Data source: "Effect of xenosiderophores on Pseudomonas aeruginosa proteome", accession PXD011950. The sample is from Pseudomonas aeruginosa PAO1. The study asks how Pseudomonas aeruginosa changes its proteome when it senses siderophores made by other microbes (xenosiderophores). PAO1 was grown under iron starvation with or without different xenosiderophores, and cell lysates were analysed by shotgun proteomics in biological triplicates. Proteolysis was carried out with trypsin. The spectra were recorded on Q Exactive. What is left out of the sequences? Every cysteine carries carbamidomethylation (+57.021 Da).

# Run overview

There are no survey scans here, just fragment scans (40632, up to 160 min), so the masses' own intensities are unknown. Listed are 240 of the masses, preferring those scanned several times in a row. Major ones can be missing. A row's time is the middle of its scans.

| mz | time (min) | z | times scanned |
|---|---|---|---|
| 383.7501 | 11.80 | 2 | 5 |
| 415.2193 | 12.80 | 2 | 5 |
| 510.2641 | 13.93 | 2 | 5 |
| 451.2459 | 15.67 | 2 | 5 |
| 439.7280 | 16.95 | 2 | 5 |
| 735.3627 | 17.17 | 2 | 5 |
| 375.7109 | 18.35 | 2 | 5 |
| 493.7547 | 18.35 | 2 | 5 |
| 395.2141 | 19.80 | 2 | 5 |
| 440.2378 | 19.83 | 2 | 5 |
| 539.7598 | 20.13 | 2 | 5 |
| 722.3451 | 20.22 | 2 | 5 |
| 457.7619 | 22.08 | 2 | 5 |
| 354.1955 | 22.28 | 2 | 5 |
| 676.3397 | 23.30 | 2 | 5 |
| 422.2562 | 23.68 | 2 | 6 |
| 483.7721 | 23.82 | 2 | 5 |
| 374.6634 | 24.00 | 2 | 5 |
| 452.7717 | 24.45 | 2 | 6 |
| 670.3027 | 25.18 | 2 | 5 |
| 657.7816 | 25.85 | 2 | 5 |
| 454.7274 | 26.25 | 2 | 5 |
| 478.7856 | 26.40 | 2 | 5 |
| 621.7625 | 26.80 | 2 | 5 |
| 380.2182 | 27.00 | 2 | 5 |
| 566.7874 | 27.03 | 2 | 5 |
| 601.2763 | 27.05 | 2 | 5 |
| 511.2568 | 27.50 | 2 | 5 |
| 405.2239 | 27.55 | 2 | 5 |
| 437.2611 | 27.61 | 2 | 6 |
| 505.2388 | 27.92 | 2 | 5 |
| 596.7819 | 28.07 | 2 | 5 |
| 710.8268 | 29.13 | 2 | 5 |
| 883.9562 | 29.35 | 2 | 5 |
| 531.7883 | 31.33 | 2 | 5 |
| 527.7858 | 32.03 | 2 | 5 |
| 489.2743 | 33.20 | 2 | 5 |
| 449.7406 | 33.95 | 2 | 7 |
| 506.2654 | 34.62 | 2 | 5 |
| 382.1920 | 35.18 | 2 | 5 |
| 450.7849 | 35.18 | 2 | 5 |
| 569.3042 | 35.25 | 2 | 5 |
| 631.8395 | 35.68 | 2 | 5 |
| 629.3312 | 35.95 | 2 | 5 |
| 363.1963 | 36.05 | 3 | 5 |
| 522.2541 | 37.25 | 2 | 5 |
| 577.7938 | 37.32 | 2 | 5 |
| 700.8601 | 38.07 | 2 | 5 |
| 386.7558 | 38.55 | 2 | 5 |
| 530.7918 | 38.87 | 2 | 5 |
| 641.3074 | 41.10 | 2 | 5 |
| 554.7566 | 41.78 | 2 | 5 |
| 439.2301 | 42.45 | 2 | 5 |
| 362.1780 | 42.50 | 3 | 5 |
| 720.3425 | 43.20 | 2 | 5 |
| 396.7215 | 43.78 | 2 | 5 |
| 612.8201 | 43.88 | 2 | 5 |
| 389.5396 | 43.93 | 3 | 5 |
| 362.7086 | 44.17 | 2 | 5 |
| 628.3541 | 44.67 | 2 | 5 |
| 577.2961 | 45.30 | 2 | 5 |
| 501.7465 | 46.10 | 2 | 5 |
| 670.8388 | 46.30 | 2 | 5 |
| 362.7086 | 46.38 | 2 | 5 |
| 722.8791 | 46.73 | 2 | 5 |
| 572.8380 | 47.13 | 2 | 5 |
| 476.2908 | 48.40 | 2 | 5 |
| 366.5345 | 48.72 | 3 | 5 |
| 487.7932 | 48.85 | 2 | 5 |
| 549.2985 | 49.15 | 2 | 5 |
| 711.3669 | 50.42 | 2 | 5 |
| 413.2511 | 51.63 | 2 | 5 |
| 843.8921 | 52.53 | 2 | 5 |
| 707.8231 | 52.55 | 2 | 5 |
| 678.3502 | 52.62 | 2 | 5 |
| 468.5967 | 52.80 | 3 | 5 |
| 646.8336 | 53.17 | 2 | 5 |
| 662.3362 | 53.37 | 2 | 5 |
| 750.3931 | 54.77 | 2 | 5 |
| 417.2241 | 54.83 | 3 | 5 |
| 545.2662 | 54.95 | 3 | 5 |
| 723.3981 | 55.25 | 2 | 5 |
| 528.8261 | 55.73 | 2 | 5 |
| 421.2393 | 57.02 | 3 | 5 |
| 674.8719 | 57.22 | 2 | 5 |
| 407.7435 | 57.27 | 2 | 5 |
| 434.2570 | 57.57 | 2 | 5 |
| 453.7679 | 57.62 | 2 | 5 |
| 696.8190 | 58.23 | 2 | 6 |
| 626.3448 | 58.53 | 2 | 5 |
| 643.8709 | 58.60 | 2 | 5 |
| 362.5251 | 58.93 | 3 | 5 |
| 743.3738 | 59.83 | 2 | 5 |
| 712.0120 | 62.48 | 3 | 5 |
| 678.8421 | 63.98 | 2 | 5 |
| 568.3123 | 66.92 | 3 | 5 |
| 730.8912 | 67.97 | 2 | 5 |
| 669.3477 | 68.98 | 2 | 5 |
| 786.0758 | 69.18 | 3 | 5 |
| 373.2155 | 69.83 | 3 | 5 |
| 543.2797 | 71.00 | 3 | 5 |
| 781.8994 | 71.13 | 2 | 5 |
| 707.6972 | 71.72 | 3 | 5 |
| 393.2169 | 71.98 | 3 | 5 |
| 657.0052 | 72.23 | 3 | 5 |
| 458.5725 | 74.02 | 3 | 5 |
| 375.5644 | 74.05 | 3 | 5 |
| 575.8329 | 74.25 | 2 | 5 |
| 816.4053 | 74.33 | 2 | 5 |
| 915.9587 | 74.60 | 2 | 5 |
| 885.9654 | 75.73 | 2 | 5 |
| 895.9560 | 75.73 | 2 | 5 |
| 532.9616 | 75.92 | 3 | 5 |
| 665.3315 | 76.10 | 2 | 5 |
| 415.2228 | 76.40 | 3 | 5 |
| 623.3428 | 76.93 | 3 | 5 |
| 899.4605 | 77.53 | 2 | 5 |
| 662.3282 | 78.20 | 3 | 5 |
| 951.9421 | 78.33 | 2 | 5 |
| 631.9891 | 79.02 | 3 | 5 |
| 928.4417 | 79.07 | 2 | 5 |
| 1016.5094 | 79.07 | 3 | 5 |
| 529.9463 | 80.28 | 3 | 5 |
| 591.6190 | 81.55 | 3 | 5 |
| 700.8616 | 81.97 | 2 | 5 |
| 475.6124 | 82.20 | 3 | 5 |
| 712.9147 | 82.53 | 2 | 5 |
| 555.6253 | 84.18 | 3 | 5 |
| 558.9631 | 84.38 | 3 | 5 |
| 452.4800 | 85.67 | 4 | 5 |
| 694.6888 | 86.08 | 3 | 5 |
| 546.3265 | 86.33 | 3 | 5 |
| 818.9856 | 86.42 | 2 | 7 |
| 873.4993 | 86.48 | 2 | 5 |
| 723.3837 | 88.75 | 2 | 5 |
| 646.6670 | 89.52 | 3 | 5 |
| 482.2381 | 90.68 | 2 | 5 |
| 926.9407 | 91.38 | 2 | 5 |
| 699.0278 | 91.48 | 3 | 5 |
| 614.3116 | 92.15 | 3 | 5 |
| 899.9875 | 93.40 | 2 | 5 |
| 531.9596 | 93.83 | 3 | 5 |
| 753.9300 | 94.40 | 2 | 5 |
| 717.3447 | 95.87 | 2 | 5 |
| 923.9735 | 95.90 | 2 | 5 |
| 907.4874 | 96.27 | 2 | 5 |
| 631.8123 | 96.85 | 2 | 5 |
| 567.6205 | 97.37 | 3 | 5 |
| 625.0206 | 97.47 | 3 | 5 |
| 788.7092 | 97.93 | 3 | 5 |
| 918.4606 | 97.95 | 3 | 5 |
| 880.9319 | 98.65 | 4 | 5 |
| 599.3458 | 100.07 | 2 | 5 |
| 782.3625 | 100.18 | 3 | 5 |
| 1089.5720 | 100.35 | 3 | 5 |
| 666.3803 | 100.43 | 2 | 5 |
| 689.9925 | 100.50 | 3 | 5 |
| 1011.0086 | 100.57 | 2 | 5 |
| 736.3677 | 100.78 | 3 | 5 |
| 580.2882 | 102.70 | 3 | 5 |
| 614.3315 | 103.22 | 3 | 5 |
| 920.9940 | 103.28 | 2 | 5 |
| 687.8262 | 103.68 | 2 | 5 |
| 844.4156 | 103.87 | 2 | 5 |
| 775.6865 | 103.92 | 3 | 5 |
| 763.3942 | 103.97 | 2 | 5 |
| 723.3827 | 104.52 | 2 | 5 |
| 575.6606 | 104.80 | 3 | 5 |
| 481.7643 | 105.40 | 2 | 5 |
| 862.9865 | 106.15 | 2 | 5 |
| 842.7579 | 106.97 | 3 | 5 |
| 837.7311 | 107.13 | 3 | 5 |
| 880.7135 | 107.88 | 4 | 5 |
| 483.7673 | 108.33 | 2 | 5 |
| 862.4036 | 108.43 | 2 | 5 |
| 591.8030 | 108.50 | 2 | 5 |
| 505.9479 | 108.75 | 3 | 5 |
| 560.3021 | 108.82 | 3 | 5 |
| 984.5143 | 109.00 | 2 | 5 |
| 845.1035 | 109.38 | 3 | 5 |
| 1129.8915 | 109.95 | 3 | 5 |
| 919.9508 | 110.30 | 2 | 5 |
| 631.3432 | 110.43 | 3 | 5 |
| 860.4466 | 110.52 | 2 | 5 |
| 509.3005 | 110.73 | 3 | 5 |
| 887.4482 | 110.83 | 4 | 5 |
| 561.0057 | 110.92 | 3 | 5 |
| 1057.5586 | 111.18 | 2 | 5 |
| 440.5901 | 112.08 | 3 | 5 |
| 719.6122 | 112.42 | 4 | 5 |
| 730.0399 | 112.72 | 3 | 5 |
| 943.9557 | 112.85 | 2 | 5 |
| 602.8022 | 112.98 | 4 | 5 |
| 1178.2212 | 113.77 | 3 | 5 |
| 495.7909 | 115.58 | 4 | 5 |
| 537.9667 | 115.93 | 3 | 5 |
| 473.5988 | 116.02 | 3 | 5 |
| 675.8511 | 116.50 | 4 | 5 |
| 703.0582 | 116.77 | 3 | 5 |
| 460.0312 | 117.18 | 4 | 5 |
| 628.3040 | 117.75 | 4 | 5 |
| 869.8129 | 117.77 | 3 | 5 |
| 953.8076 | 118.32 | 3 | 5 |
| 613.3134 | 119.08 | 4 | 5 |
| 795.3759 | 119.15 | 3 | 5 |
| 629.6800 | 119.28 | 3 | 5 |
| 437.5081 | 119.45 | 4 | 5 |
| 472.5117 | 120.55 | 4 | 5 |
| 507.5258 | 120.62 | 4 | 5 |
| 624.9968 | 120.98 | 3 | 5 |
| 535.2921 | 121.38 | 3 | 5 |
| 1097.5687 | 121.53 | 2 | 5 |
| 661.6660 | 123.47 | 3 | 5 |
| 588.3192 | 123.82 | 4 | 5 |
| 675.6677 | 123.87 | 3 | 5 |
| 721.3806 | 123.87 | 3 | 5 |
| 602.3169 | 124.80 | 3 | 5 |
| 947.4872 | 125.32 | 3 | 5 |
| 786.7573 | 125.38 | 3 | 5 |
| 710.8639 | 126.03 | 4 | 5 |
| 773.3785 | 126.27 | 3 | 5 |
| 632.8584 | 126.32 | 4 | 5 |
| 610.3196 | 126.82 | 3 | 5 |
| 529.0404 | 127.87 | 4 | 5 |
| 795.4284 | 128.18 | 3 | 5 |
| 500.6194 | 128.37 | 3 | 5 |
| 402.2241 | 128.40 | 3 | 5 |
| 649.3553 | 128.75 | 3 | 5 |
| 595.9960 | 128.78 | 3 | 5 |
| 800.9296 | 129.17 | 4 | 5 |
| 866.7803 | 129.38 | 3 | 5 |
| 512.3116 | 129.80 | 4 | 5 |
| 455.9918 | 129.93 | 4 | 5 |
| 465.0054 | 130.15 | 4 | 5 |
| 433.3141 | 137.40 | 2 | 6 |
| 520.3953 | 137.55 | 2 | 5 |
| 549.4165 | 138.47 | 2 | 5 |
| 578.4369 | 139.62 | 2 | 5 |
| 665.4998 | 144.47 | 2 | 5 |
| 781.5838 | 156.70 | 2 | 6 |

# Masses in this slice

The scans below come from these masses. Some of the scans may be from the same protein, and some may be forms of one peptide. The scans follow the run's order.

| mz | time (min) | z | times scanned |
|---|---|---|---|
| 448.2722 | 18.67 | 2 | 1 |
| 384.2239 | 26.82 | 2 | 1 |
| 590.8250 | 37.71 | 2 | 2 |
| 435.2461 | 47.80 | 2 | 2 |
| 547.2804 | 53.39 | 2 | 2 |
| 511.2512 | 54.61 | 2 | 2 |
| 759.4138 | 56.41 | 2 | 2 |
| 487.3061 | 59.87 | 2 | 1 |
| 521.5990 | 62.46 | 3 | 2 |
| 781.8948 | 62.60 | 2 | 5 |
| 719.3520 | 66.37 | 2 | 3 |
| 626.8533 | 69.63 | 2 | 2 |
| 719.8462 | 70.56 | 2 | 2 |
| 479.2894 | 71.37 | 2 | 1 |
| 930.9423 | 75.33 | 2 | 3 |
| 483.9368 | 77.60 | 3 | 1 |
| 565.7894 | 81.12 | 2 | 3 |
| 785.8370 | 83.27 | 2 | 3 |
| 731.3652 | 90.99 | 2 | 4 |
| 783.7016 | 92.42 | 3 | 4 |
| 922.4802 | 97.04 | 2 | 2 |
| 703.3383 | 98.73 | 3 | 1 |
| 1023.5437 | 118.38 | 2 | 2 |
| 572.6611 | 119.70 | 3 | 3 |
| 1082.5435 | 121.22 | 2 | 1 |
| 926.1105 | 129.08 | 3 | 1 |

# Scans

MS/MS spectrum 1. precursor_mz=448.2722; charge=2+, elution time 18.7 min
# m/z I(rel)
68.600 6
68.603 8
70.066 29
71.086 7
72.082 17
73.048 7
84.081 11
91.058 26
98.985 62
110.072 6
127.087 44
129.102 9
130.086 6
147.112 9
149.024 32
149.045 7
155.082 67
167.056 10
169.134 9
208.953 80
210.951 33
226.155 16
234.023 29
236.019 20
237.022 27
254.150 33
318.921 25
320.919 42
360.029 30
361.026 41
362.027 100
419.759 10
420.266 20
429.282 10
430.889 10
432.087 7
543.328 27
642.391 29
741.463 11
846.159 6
Ion assignments: y1 at 147.112; y4 at 429.282; y5 at 543.328; y6 at 642.391; y7 at 741.463; y8++ at 419.759; b2 at 155.082; b3 at 254.150; y1-H2O at 129.102; y1-NH3 at 130.086; a2 at 127.087; a3 at 226.155; Imm-P at 70.066; Imm-V at 72.082; Imm-K-NH3 at 84.081
Potential peptides:
- GPVVNGPKK (99%)
Source protein: Enoyl-[acyl-carrier-protein] reductase [NADH] (fabV, Q9HZP8)

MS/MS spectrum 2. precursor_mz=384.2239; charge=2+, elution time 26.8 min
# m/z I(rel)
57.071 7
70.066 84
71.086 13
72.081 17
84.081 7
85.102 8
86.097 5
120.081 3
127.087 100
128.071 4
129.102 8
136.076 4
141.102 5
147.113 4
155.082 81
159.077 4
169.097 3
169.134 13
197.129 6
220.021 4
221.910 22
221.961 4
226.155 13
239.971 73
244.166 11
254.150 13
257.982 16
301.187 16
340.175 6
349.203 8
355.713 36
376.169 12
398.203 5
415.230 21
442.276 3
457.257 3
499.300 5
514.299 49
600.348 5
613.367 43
Relative to scan 1, this peptide measures about 128.10 Da lighter. Shared peaks include that scan's b2, b3 and y1. Moved by the same mass, divided by the ion's charge: that scan's y4 to 301.187 (y3 here), y5 to 415.230 (y4 here), y6 to 514.299 (y5 here), y7 to 613.367 (y6 here), y8++ to 355.713 (y7++ here).
Ion assignments: y1 at 147.113; y2 at 244.166; y3 at 301.187; y4 at 415.230; y5 at 514.299; y6 at 613.367; y7++ at 355.713; b2 at 155.082; b3 at 254.150; y1-H2O at 129.102; y4-NH3 at 398.203; a2 at 127.087; a3 at 226.155; int. PV-CO at 169.134; int. PV at 197.129; Imm-P at 70.066; Imm-V at 72.081; Imm-K-NH3 at 84.081
Potential peptides:
- GPVVNGPK (99%)
Source protein: Enoyl-[acyl-carrier-protein] reductase [NADH] (fabV, Q9HZP8)

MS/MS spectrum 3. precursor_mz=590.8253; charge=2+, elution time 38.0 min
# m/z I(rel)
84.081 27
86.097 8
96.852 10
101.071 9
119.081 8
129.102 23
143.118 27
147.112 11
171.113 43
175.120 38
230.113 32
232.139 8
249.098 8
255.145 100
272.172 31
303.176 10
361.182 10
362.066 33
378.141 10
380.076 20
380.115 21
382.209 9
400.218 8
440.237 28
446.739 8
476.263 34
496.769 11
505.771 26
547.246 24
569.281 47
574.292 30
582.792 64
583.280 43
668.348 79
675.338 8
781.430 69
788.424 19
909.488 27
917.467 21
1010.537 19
Ion assignments: y1 at 175.120; y2 at 303.176; y3 at 440.237; y4 at 569.281; y5 at 668.348; y6 at 781.430; y7 at 909.488; y8 at 1010.537; y8++ at 505.771; b2 at 171.113; b4 at 400.218; y7-NH3++ at 446.739; y8-H2O++ at 496.769; b4-H2O at 382.209; a2 at 143.118; int. TQ at 230.113; Imm-L/I at 86.097; Imm-Q at 101.071
Potential peptides:
- VATQIVEHQR (99%)
Source protein: RNA polymerase sigma-54 factor (rpoN, P49988)

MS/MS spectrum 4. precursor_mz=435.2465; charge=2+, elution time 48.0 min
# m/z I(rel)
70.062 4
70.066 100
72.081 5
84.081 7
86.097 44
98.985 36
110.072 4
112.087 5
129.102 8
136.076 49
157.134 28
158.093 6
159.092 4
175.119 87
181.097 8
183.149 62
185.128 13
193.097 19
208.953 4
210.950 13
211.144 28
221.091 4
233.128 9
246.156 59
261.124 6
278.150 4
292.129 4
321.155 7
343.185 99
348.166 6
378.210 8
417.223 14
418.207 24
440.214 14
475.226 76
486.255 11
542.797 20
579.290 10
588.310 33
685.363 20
Ion assignments: y1 at 175.119; y2 at 246.156; y4 at 418.207; y5 at 475.226; y6 at 588.310; y7 at 685.363; y7++ at 343.185; b2 at 185.128; y1-NH3 at 158.093; a2 at 157.134; int. PL-CO at 183.149; int. PL at 211.144; int. PLGGD at 440.214; Imm-P at 70.066; Imm-L/I at 86.097; Imm-R-NH3 at 112.087
Potential peptides:
- LAPLGGDAR (99%)
Source protein: Enoyl-[acyl-carrier-protein] reductase [NADH] (fabV, Q9HZP8)

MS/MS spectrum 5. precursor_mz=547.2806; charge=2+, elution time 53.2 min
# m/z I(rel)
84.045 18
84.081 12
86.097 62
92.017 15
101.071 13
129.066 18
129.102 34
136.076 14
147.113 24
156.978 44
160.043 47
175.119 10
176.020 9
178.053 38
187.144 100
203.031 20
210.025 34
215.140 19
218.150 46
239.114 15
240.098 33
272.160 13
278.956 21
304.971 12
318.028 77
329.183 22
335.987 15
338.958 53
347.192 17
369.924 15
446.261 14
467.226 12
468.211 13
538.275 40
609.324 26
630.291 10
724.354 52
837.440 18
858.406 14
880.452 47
Ion assignments: y1 at 147.113; y2 at 218.150; y3 at 347.192; y4 at 446.261; y5 at 609.324; y6 at 724.354; y7 at 837.440; y1-H2O at 129.102; y3-H2O at 329.183; b2-H2O at 239.114; b2-NH3 at 240.098; b4-H2O at 467.226; b4-NH3 at 468.211; b5-H2O at 630.291; b7-H2O at 858.406; a1 at 101.071; prec-H2O++ at 538.275; Imm-E-H2O at 84.045; Imm-K-NH3 at 84.081; Imm-L/I at 86.097; Imm-Y at 136.076
Potential peptides:
- QQIDYVEAK (99%)
Source protein: Enoyl-[acyl-carrier-protein] reductase [NADH] (fabV, Q9HZP8)

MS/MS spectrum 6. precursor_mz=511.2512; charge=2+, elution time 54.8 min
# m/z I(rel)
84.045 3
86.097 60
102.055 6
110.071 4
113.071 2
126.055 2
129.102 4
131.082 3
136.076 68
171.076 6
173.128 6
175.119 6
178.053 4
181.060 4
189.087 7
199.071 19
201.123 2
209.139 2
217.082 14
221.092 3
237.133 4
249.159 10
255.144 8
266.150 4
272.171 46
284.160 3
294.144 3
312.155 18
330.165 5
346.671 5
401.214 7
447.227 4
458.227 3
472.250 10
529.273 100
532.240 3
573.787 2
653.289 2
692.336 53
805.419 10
Ion assignments: y1 at 175.119; y2 at 272.171; y3 at 401.214; y4 at 472.250; y5 at 529.273; y6 at 692.336; y6++ at 346.671; y7 at 805.419; b2 at 217.082; b3 at 330.165; y2-NH3 at 255.144; b2-H2O at 199.071; b3-H2O at 312.155; b5-H2O at 532.240; a1 at 102.055; a2 at 189.087; int. SL-CO at 173.128; int. SL at 201.123; int. YG at 221.092; Imm-E-H2O at 84.045; Imm-L/I at 86.097; Imm-Y at 136.076
Potential peptides:
- ESLYGAEPR (99%)
Source protein: Enoyl-[acyl-carrier-protein] reductase [NADH] (fabV, Q9HZP8)

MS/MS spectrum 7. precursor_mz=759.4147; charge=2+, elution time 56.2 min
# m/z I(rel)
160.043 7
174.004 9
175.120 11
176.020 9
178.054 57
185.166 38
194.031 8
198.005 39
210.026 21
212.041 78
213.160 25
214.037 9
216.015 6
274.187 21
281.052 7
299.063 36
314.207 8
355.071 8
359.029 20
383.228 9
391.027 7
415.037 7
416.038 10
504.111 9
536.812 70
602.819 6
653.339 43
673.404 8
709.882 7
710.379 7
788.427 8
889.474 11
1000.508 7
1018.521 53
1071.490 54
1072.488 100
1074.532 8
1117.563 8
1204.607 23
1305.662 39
Ion assignments: y1 at 175.120; y2 at 274.187; y6 at 673.404; y7 at 788.427; y8 at 889.474; y9 at 1018.521; y10 at 1117.563; y11 at 1204.607; y11++ at 602.819; y12 at 1305.662; y12++ at 653.339; y13++ at 709.882; b2 at 213.160; b3 at 314.207; y9-H2O at 1000.508; b4-H2O at 383.228; a2 at 185.166; y13++ isotope at 710.379
Potential peptides:
- VITSVETDKAAEVR (99%)
Source protein: DUF4845 domain-containing protein (PA0769, Q9I5G6)

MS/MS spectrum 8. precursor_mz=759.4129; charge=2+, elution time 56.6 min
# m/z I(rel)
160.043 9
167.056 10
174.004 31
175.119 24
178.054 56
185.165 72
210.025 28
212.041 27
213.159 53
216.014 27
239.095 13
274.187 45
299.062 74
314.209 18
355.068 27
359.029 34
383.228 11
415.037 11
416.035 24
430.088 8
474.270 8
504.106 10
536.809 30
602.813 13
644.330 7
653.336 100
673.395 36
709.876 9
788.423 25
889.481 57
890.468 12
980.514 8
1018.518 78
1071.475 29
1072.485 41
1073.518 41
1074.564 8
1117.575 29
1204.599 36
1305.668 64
The same precursor as scan 7 and at about the same time. Recurring here: that scan's y8, y9, y10, y11, y11++, y12, y12++ and y13++.
Ion assignments: y1 at 175.119; y2 at 274.187; y4 at 474.270; y6 at 673.395; y7 at 788.423; y8 at 889.481; y9 at 1018.518; y10 at 1117.575; y11 at 1204.599; y11++ at 602.813; y12 at 1305.668; y12++ at 653.336; y13++ at 709.876; b2 at 213.159; b3 at 314.209; y12-H2O++ at 644.330; b4-H2O at 383.228; a2 at 185.165
Potential peptides:
- VITSVETDKAAEVR (99%)
Source protein: DUF4845 domain-containing protein (PA0769, Q9I5G6)

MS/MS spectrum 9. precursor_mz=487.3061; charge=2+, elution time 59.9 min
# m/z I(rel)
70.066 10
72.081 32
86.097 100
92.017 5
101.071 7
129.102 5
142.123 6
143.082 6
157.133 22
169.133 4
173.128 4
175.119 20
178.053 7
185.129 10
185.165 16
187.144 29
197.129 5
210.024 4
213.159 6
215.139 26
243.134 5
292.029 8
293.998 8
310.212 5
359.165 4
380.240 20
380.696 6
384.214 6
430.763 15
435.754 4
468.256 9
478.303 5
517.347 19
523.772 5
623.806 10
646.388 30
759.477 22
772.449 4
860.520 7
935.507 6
Ion assignments: y1 at 175.119; y4 at 517.347; y5 at 646.388; y6 at 759.477; y6++ at 380.240; y7 at 860.520; y7++ at 430.763; b2 at 215.139; b2-H2O at 197.129; b3-H2O at 310.212; a2 at 187.144; prec-H2O++ at 478.303; int. IE at 243.134; Imm-L/I at 86.097
Potential peptides:
- LTIETIKR (90%)
Source protein: Enoyl-[acyl-carrier-protein] reductase [NADH] (fabV, Q9HZP8)

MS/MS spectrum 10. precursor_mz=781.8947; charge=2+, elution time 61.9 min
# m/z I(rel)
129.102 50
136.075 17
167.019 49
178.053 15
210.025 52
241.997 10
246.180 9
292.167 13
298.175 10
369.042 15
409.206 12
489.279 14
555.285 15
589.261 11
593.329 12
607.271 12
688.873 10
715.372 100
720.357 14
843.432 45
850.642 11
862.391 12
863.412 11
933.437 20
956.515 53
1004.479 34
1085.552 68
Ion assignments: y4 at 489.279; y6 at 715.372; y7 at 843.432; y8 at 956.515; y9 at 1085.552; b5 at 607.271; b6 at 720.357; b5-H2O at 589.261; int. YK at 292.167; Imm-Y at 136.075
Potential peptides:
- ADYKELQPEVQSR (99%)
Source protein: Enoyl-[acyl-carrier-protein] reductase [NADH] (fabV, Q9HZP8)

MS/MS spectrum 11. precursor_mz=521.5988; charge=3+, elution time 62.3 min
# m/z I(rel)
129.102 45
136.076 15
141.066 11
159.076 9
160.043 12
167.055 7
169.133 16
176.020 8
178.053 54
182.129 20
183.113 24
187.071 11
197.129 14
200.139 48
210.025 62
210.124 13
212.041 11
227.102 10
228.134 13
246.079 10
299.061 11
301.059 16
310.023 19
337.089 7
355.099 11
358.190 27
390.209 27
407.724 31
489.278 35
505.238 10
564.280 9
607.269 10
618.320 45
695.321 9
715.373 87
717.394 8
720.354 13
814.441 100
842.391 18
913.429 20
The same neutral mass as scan 10, in a different charge state and at about the same time. Recurring here: that scan's b5, b6, y4 and y6.
Ion assignments: y3 at 390.209; y4 at 489.278; y5 at 618.320; y6 at 715.373; y6++ at 358.190; b2 at 187.071; b5 at 607.269; b6 at 720.354; a2 at 159.076; Imm-Y at 136.076
Potential peptides:
- ADYKELQPEVQSR (99%)
Source protein: Enoyl-[acyl-carrier-protein] reductase [NADH] (fabV, Q9HZP8)

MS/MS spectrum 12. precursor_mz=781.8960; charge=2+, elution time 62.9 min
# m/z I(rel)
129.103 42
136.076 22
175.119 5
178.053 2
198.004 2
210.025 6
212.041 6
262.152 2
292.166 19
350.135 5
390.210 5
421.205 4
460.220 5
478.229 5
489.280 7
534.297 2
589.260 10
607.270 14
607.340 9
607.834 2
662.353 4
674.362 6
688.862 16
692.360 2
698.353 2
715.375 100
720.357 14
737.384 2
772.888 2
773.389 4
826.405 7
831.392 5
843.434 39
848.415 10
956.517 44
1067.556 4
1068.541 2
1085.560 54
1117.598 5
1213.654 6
The same precursor as scan 10. Recurring here: that scan's b5, b6, y4, y6, y7, y8 and y9.
Ion assignments: y1 at 175.119; y2 at 262.152; y3 at 390.210; y4 at 489.280; y6 at 715.375; y7 at 843.434; y8 at 956.517; y9 at 1085.560; y10 at 1213.654; y11++ at 688.862; b3 at 350.135; b4 at 478.229; b5 at 607.270; b6 at 720.357; b7 at 848.415; y6-NH3 at 698.353; y7-NH3 at 826.405; y9-H2O at 1067.556; y9-NH3 at 1068.541; b4-H2O at 460.220; b5-H2O at 589.260; b7-NH3 at 831.392; a6 at 692.360; prec-H2O++ at 772.888; prec-NH3++ at 773.389; int. YK at 292.166; int. YKEL at 534.297; Imm-Y at 136.076
Potential peptides:
- ADYKELQPEVQSR (99%)
Source protein: Enoyl-[acyl-carrier-protein] reductase [NADH] (fabV, Q9HZP8)

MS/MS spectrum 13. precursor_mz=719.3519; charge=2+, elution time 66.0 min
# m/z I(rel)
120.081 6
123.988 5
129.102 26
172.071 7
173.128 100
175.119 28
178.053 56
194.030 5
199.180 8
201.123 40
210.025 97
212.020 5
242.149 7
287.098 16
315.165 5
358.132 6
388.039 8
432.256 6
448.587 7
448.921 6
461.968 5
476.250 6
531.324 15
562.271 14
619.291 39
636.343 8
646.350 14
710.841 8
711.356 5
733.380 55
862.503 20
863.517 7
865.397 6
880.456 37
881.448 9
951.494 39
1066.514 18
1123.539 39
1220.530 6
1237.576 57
Ion assignments: y1 at 175.119; y4 at 531.324; y5 at 646.350; y6 at 733.380; y7 at 880.456; y8 at 951.494; y8++ at 476.250; y9 at 1066.514; y10 at 1123.539; y10++ at 562.271; y11 at 1237.576; y11++ at 619.291; b2 at 201.123; b3 at 315.165; a2 at 173.128; prec-NH3++ at 710.841; int. NG at 172.071; int. NGD at 287.098; int. NGDA at 358.132; Imm-F at 120.081
Potential peptides:
- SINGDAFSDEVKR (99%)
Source protein: Enoyl-[acyl-carrier-protein] reductase [NADH] (fabV, Q9HZP8)

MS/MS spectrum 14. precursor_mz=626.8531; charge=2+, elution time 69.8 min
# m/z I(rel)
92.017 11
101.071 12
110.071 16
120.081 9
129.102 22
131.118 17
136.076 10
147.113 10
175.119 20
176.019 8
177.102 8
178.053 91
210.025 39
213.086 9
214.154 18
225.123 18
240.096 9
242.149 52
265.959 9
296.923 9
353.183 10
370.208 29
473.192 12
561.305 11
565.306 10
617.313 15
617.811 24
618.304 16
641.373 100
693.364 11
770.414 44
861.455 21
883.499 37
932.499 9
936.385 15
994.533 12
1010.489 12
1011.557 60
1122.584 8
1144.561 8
Ion assignments: y1 at 175.119; y7 at 641.373; y8 at 770.414; y9 at 883.499; y10 at 1011.557; b2 at 242.149; b3 at 370.208; y10-NH3 at 994.533; y11-NH3 at 1122.584; y11-H2O++ at 561.305; b2-NH3 at 225.123; b3-NH3 at 353.183; a2 at 214.154; Imm-Q at 101.071
Potential peptides:
- IQQLEPAGIGAR (90%)
Source protein: RNA polymerase sigma-54 factor (rpoN, P49988)
Likely co-fragmented peptide: SQHDQHPDAPAQAFATR [z=3] - y5 at 565.306; y6 at 693.364; y8 at 861.455; y9 at 932.499

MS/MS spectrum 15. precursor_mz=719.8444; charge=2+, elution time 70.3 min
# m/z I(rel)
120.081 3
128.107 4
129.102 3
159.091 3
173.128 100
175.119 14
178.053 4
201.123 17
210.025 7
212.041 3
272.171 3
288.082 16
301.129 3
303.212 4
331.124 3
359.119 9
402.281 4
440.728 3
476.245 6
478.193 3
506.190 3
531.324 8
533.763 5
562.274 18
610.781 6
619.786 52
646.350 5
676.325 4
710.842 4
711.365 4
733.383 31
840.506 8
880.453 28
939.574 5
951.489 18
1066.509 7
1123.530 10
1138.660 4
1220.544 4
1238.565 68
Against scan 13, this peptide measures about 0.98 Da heavier. Shared peaks include that scan's y5, y6, y7, y8, y8++, y9, y10 and y10++. Shifted by that mass, divided by the ion's charge: that scan's y11 to 1238.565, y11++ to 619.786.
Ion assignments: y1 at 175.119; y2 at 303.212; y3 at 402.281; y4 at 531.324; y5 at 646.350; y6 at 733.383; y7 at 880.453; y7++ at 440.728; y8 at 951.489; y8++ at 476.245; y9 at 1066.509; y9++ at 533.763; y10 at 1123.530; y10++ at 562.274; y11 at 1238.565; y11++ at 619.786; y12++ at 676.325; b2 at 201.123; y11-H2O at 1220.544; y11-H2O++ at 610.781; a2 at 173.128; prec-H2O++ at 710.842; int. N(deam)GD at 288.082; int. N(deam)GDA at 359.119; Imm-F at 120.081
Potential peptides:
- SIN(deam)GDAFSDEVKR (99%)
Source protein: Enoyl-[acyl-carrier-protein] reductase [NADH] (fabV, Q9HZP8)

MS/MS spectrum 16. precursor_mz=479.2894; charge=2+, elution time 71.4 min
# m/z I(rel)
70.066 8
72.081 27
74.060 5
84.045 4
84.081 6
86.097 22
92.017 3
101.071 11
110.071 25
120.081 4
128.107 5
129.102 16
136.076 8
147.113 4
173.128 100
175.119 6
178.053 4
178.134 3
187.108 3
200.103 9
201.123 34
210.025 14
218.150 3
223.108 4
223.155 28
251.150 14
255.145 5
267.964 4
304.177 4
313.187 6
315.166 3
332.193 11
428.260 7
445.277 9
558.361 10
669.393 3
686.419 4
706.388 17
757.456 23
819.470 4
Ion assignments: y1 at 147.113; y2 at 218.150; y3 at 332.193; y4 at 445.277; y5 at 558.361; y6 at 686.419; y7 at 757.456; b2 at 201.123; y1-H2O at 129.102; y3-NH3 at 315.166; y6-NH3 at 669.393; a1 at 74.060; a2 at 173.128; int. AQ at 200.103; int. AQL at 313.187; Imm-V at 72.081; Imm-Q-NH3 at 84.045; Imm-K-NH3 at 84.081; Imm-L/I at 86.097; Imm-Q at 101.071
Potential peptides:
- TVAQLLNAK (99%)
Source protein: CBS domain-containing protein (PA0250, Q9I6N9)

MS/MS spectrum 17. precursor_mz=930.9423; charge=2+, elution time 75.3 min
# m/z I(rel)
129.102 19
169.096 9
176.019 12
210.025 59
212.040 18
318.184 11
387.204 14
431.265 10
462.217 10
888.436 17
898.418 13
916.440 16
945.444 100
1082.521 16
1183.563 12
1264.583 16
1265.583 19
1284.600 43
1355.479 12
Ion assignments: y4 at 431.265; y9 at 945.444; y10 at 1082.521; y11 at 1183.563; y12 at 1284.600; b3 at 318.184; b8 at 916.440; y1-H2O at 129.102; b8-H2O at 898.418
Potential peptides:
- GFICVTTHPAGCEANVK (90%)
Source protein: Enoyl-[acyl-carrier-protein] reductase [NADH] (fabV, Q9HZP8)

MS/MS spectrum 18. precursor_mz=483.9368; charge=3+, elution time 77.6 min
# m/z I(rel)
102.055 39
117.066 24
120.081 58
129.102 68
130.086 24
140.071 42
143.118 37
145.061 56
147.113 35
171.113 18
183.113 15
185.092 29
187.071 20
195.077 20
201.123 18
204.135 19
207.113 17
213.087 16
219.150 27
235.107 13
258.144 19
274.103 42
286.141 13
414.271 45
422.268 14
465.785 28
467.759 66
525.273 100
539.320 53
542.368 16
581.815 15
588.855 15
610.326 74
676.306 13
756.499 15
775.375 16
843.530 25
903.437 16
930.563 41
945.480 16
Ion assignments: y1 at 147.113; y2 at 204.135; y4 at 414.271; y5 at 542.368; y7 at 756.499; y8 at 843.530; y8++ at 422.268; y9 at 930.563; y9++ at 465.785; y10++ at 539.320; y11++ at 588.855; b2 at 145.061; b3 at 274.103; y1-H2O at 129.102; y1-NH3 at 130.086; a2 at 117.066; int. IG-CO at 143.118; int. IG at 171.113; int. GE at 187.071; int. FS-CO at 207.113; int. FS at 235.107; int. GEV at 286.141; Imm-E at 102.055; Imm-F at 120.081
Potential peptides:
- SGEVFSSTLKPIGK (99%)
Source protein: Enoyl-[acyl-carrier-protein] reductase [NADH] (fabV, Q9HZP8)

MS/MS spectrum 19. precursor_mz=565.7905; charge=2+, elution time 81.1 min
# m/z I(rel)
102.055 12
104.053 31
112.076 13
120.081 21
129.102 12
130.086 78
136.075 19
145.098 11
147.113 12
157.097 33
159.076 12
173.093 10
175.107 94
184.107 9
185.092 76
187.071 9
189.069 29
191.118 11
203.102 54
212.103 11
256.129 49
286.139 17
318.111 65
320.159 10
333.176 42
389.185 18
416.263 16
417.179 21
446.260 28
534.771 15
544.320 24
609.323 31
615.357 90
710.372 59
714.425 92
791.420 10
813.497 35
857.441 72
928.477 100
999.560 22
Ion assignments: y1 at 147.113; y3 at 333.176; y4 at 446.260; y5 at 609.323; y6 at 710.372; y7 at 857.441; y8 at 928.477; b2 at 203.102; y1-H2O at 129.102; y1-NH3 at 130.086; b2-H2O at 185.092; b3-H2O at 256.129; a2 at 175.107; int. TA-CO at 145.098; int. GE-CO at 159.076; int. TA at 173.093; int. GE at 187.071; int. TAF at 320.159; Imm-E at 102.055; Imm-F at 120.081; Imm-Y at 136.075
Potential peptides:
- TTAFTYLGEK (99%)
Source protein: Enoyl-[acyl-carrier-protein] reductase [NADH] (fabV, Q9HZP8)
Likely co-fragmented peptide: MGEVVAQALGR [z=2] - b2 at 189.069; b3 at 318.111; y4 at 416.263; b4 at 417.179; y5 at 544.320; y6 at 615.357; y7 at 714.425; y8 at 813.497; y10 at 999.560

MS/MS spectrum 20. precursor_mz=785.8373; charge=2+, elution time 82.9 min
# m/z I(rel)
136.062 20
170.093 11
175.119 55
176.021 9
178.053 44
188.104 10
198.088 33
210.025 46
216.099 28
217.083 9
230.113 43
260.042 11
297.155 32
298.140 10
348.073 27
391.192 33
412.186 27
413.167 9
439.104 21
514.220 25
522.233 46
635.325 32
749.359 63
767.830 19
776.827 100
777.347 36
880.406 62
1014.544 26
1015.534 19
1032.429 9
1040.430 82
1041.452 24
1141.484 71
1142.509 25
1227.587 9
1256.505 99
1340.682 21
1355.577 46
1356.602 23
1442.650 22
Ion assignments: y1 at 175.119; y3 at 391.192; y4 at 522.233; y5 at 635.325; y6 at 749.359; y7 at 880.406; y8 at 1040.430; y9 at 1141.484; y10 at 1256.505; y11 at 1355.577; b2 at 216.099; b2-H2O at 198.088; b3-H2O at 297.155; b3-NH3 at 298.140; b4-H2O at 412.186; b4-NH3 at 413.167; b5-NH3 at 514.220; a2 at 188.104; prec-H2O++ at 776.827; int. DT at 217.083
Potential peptides:
- QSVDTCMNLMTDR (99%)
Source protein: CBS domain-containing protein (PA0250, Q9I6N9)

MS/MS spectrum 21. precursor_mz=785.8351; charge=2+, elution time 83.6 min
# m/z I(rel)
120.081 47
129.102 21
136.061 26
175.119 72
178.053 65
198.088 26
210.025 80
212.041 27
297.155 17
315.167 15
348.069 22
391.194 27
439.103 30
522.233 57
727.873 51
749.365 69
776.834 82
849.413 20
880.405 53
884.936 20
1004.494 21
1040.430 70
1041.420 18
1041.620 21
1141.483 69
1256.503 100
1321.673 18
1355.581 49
The same precursor as scan 20. The peaks in common include that scan's y3, y4, y6, y7, y8, y9, y10 and y11.
Ion assignments: y1 at 175.119; y3 at 391.194; y4 at 522.233; y6 at 749.365; y7 at 880.405; y8 at 1040.430; y9 at 1141.483; y10 at 1256.503; y11 at 1355.581; b3 at 315.167; b2-H2O at 198.088; b3-H2O at 297.155; prec-H2O++ at 776.834
Potential peptides:
- QSVDTCMNLMTDR (99%)
Source protein: CBS domain-containing protein (PA0250, Q9I6N9)

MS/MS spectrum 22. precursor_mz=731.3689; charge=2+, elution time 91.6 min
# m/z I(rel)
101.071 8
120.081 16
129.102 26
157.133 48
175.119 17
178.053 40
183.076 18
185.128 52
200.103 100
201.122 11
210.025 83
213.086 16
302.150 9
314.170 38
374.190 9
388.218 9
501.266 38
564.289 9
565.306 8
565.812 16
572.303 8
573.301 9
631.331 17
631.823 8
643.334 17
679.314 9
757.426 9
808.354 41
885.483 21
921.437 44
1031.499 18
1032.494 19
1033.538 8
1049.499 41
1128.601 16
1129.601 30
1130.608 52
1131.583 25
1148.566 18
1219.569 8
Ion assignments: y1 at 175.119; y4 at 564.289; y5 at 679.314; y6 at 808.354; y7 at 921.437; y8 at 1049.499; y9 at 1148.566; b2 at 185.128; b3 at 314.170; y8-H2O at 1031.499; a2 at 157.133; Imm-Q at 101.071; Imm-F at 120.081; y8-H2O isotope at 1032.494
Potential peptides:
- ALEVQLEDNQFR (99%)
Source protein: DUF4845 domain-containing protein (PA0769, Q9I5G6)

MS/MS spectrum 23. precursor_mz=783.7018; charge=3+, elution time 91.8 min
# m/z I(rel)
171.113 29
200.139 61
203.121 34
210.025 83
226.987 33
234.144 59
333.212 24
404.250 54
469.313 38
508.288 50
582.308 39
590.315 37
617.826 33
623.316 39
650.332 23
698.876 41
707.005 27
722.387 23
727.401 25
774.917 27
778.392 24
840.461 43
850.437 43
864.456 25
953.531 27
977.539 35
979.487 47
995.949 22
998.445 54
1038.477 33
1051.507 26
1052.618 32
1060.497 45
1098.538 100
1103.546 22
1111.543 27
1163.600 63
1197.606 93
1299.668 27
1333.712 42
Ion assignments: y4 at 508.288; y5 at 623.316; y6 at 722.387; y7 at 850.437; y8 at 979.487; y17++ at 995.949; y18+++ at 707.005; a2 at 203.121
Potential peptides:
- VMKEQGTHEGCIEQVDGLYR (90%)
Source protein: Enoyl-[acyl-carrier-protein] reductase [NADH] (fabV, Q9HZP8)
Likely co-fragmented peptide: AVAKVEEHIADAVSK [z=2] - b2 at 171.113; y2 at 234.144; y3 at 333.212; y4 at 404.250; b5 at 469.313; y6 at 590.315; b7 at 727.401; y8 at 840.461; b8 at 864.456; b9 at 977.539; y10 at 1098.538; b11 at 1163.600; y11 at 1197.606; b13 at 1333.712

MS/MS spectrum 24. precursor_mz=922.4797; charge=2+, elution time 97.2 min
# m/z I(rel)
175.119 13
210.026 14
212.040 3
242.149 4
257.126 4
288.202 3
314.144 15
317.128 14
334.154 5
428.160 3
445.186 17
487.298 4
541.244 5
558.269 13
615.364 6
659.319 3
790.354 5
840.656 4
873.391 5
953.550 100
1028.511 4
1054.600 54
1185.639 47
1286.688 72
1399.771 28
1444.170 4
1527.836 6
Ion assignments: y1 at 175.119; y2 at 288.202; y4 at 487.298; y8 at 953.550; y9 at 1054.600; y10 at 1185.639; y11 at 1286.688; y12 at 1399.771; y13 at 1527.836; b3 at 317.128; b4 at 445.186; b5 at 558.269; b6 at 659.319; b7 at 790.354; b4-NH3 at 428.160; b5-NH3 at 541.244; b8-H2O at 873.391; int. QL at 242.149; int. QQ at 257.126; int. GQQ at 314.144
Potential peptides:
- MGQQLTMTPQLQQAIR (99%)
Source protein: RNA polymerase sigma-54 factor (rpoN, P49988)

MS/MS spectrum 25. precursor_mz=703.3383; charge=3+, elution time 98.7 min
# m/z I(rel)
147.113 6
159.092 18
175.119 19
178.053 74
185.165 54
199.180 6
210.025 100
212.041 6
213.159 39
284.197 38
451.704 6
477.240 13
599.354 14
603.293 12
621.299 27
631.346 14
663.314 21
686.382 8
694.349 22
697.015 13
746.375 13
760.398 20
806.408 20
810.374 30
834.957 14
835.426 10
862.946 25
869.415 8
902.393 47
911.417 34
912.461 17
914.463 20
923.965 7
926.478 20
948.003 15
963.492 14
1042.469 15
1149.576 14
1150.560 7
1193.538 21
Ion assignments: none made
Potential peptides: unassigned

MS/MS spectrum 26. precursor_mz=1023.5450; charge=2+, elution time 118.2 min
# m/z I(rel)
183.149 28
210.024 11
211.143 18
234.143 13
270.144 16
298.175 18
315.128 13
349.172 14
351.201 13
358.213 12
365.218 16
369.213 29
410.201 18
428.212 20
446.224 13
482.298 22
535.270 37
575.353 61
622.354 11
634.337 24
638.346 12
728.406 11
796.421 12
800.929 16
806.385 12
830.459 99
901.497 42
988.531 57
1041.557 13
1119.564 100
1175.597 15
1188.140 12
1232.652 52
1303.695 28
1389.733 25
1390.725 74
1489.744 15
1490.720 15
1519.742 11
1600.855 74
Ion assignments: y2 at 234.143; y3 at 349.172; y5 at 535.270; y6 at 634.337; y8 at 830.459; y9 at 901.497; y10 at 988.531; y11 at 1119.564; y12 at 1232.652; y13 at 1303.695; y14 at 1390.725; y16 at 1600.855; y16++ at 800.929; b5 at 446.224; b3-H2O at 270.144; b5-H2O at 428.212; b7-H2O at 638.346; b9-H2O at 796.421; int. PI-CO at 183.149; int. PI at 211.143; int. PIS at 298.175; int. IGTP at 369.213; int. PISAI at 482.298
Potential peptides:
- SSIGTPISAIMSAPVVSVDSK (99%)
Source protein: CBS domain-containing protein (PA0250, Q9I6N9)

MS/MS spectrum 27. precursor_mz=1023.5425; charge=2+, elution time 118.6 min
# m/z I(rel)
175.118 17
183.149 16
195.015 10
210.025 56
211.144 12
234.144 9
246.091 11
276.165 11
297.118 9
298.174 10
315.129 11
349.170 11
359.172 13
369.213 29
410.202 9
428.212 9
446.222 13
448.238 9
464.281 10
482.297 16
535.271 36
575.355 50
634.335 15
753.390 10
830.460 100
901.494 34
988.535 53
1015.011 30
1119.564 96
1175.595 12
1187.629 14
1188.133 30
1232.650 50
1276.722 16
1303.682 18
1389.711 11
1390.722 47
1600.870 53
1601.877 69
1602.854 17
The same precursor as scan 26 and at about the same time. The peaks in common include scan 26's y8, y9, y10, y11, y12, y13, y14 and y16.
Ion assignments: y2 at 234.144; y3 at 349.170; y4 at 448.238; y5 at 535.271; y6 at 634.335; y8 at 830.460; y9 at 901.494; y10 at 988.535; y11 at 1119.564; y12 at 1232.650; y13 at 1303.682; y14 at 1390.722; y16 at 1600.870; b5 at 446.222; b5-H2O at 428.212; int. PI-CO at 183.149; int. PI at 211.144; int. PIS at 298.174; int. IGTP at 369.213; int. PISAI at 482.297; y16 isotope at 1601.877
Potential peptides:
- SSIGTPISAIMSAPVVSVDSK (99%)
Source protein: CBS domain-containing protein (PA0250, Q9I6N9)

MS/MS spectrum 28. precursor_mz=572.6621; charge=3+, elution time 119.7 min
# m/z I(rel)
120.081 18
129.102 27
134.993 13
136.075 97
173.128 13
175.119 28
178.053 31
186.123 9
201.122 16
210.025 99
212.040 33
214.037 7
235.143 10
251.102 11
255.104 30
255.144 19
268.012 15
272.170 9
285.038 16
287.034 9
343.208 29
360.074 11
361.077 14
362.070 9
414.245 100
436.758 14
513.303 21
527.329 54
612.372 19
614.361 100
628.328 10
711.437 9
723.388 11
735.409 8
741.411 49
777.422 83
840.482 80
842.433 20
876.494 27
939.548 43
Ion assignments: y1 at 175.119; y2 at 272.170; y3 at 343.208; y4 at 414.245; y5 at 527.329; y6 at 614.361; y7 at 777.422; y8 at 876.494; b5 at 513.303; b6 at 628.328; b7 at 741.411; b8 at 840.482; b9 at 939.548; y2-NH3 at 255.144; a2 at 201.122; int. GK at 186.123; int. YS at 251.102; Imm-Y at 136.075
Potential peptides:
- DLGKVDLVVYSLAAPR (99%)
Source protein: Enoyl-[acyl-carrier-protein] reductase [NADH] (fabV, Q9HZP8)

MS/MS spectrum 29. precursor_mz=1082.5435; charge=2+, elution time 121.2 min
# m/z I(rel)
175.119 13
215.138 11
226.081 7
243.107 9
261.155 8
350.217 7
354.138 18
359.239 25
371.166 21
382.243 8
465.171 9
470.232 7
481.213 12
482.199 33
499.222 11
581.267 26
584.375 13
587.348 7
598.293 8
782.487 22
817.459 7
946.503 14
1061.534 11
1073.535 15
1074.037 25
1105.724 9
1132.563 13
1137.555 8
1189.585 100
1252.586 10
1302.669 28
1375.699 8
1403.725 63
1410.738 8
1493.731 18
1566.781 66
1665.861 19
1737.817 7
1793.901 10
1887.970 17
Ion assignments: y1 at 175.119; y3 at 359.239; y5 at 587.348; y7 at 817.459; y8 at 946.503; y9 at 1061.534; y10 at 1132.563; y11 at 1189.585; y12 at 1302.669; y13 at 1403.725; y14 at 1566.781; y15 at 1665.861; y16 at 1793.901; b2 at 243.107; b3 at 371.166; b4 at 499.222; b5 at 598.293; b2-NH3 at 226.081; b3-NH3 at 354.138; b4-H2O at 481.213; b4-NH3 at 482.199; b5-NH3 at 581.267; prec-H2O++ at 1073.535; int. TI at 215.138; int. NQQV at 470.232; prec-H2O++ isotope at 1074.037
Potential peptides:
- QNQQVYTIGADEMVLDALR (99%)
Source protein: CBS domain-containing protein (PA0250, Q9I6N9)

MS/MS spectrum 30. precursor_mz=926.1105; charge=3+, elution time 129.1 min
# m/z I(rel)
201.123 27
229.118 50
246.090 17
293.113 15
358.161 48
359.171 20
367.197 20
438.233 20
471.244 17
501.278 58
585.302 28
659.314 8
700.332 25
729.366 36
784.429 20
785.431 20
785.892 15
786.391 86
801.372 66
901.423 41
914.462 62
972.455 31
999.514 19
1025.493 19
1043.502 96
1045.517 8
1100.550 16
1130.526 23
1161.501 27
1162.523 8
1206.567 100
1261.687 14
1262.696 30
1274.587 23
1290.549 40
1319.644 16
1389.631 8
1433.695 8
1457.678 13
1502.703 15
Ion assignments: y3 at 367.197; y4 at 438.233; y5 at 585.302; y6 at 700.332; y7 at 801.372; y8 at 914.462; y9 at 1043.502; y10 at 1206.567; y11 at 1319.644; y12 at 1433.695; b2 at 229.118; b3 at 358.161; b4 at 471.244; b8 at 999.514; b9 at 1100.550; b12 at 1457.678; b13++ at 785.892; y9-H2O at 1025.493; a2 at 201.123; int. YE at 293.113
Potential peptides:
- VEELWDKVTNENLYELTDFAGYK (90%)
Source protein: Enoyl-[acyl-carrier-protein] reductase [NADH] (fabV, Q9HZP8)

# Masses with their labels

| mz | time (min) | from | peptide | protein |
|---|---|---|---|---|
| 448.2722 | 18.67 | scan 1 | GPVVNGPKK | fabV |
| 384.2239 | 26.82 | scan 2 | GPVVNGPK | fabV |
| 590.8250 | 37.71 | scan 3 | VATQIVEHQR | rpoN |
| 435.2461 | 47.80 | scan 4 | LAPLGGDAR | fabV |
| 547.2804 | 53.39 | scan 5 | QQIDYVEAK | fabV |
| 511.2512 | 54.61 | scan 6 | ESLYGAEPR | fabV |
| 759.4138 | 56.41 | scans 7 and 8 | VITSVETDKAAEVR | DUF4845 domain-containing protein (Q9I5G6) |
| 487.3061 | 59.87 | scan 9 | LTIETIKR | fabV |
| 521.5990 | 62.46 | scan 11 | ADYKELQPEVQSR | fabV |
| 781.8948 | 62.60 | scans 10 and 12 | ADYKELQPEVQSR | fabV |
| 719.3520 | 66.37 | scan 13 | SINGDAFSDEVKR | fabV |
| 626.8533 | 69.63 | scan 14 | IQQLEPAGIGAR | rpoN |
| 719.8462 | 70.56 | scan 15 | SIN(deam)GDAFSDEVKR | fabV |
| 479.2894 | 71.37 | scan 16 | TVAQLLNAK | CBS domain-containing protein (Q9I6N9) |
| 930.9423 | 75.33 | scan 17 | GFICVTTHPAGCEANVK | fabV |
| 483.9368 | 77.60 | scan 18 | SGEVFSSTLKPIGK | fabV |
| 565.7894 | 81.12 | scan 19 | TTAFTYLGEK | fabV |
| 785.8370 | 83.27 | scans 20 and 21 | QSVDTCMNLMTDR | CBS domain-containing protein (Q9I6N9) |
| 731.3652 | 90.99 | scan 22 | ALEVQLEDNQFR | DUF4845 domain-containing protein (Q9I5G6) |
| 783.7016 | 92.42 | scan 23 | VMKEQGTHEGCIEQVDGLYR | fabV |
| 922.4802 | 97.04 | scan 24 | MGQQLTMTPQLQQAIR | rpoN |
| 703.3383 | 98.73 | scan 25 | no label | - |
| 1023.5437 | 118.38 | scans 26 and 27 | SSIGTPISAIMSAPVVSVDSK | CBS domain-containing protein (Q9I6N9) |
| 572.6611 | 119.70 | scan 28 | DLGKVDLVVYSLAAPR | fabV |
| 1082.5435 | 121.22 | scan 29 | QNQQVYTIGADEMVLDALR | CBS domain-containing protein (Q9I6N9) |
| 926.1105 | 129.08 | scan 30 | VEELWDKVTNENLYELTDFAGYK | fabV |

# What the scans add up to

- Scans 1, 2, 4, 5, 6, 9, 10, 11, 12, 13, 15, 17, 18, 19, 23, 28 and 30: 14 peptides of Enoyl-[acyl-carrier-protein] reductase [NADH] (fabV, Q9HZP8). These scans cover residues 9-43, 107-143, 149-162, 220-229, 258-266, 294-322 and 331-366 of its 398 residues.
- Scans 3, 14 and 24: 3 peptides of RNA polymerase sigma-54 factor (rpoN, P49988). These scans cover residues 9-24, 202-213 and 363-372 of its 497 residues.
- Scans 7, 8 and 22: 2 peptides of DUF4845 domain-containing protein (PA0769, Q9I5G6). These scans cover residues 45-58 and 84-95 of its 125 residues.
- Scans 16, 20, 21, 26, 27 and 29: 4 peptides of CBS domain-containing protein (PA0250, Q9I6N9). These scans cover residues 3-30 and 67-100 of its 144 residues.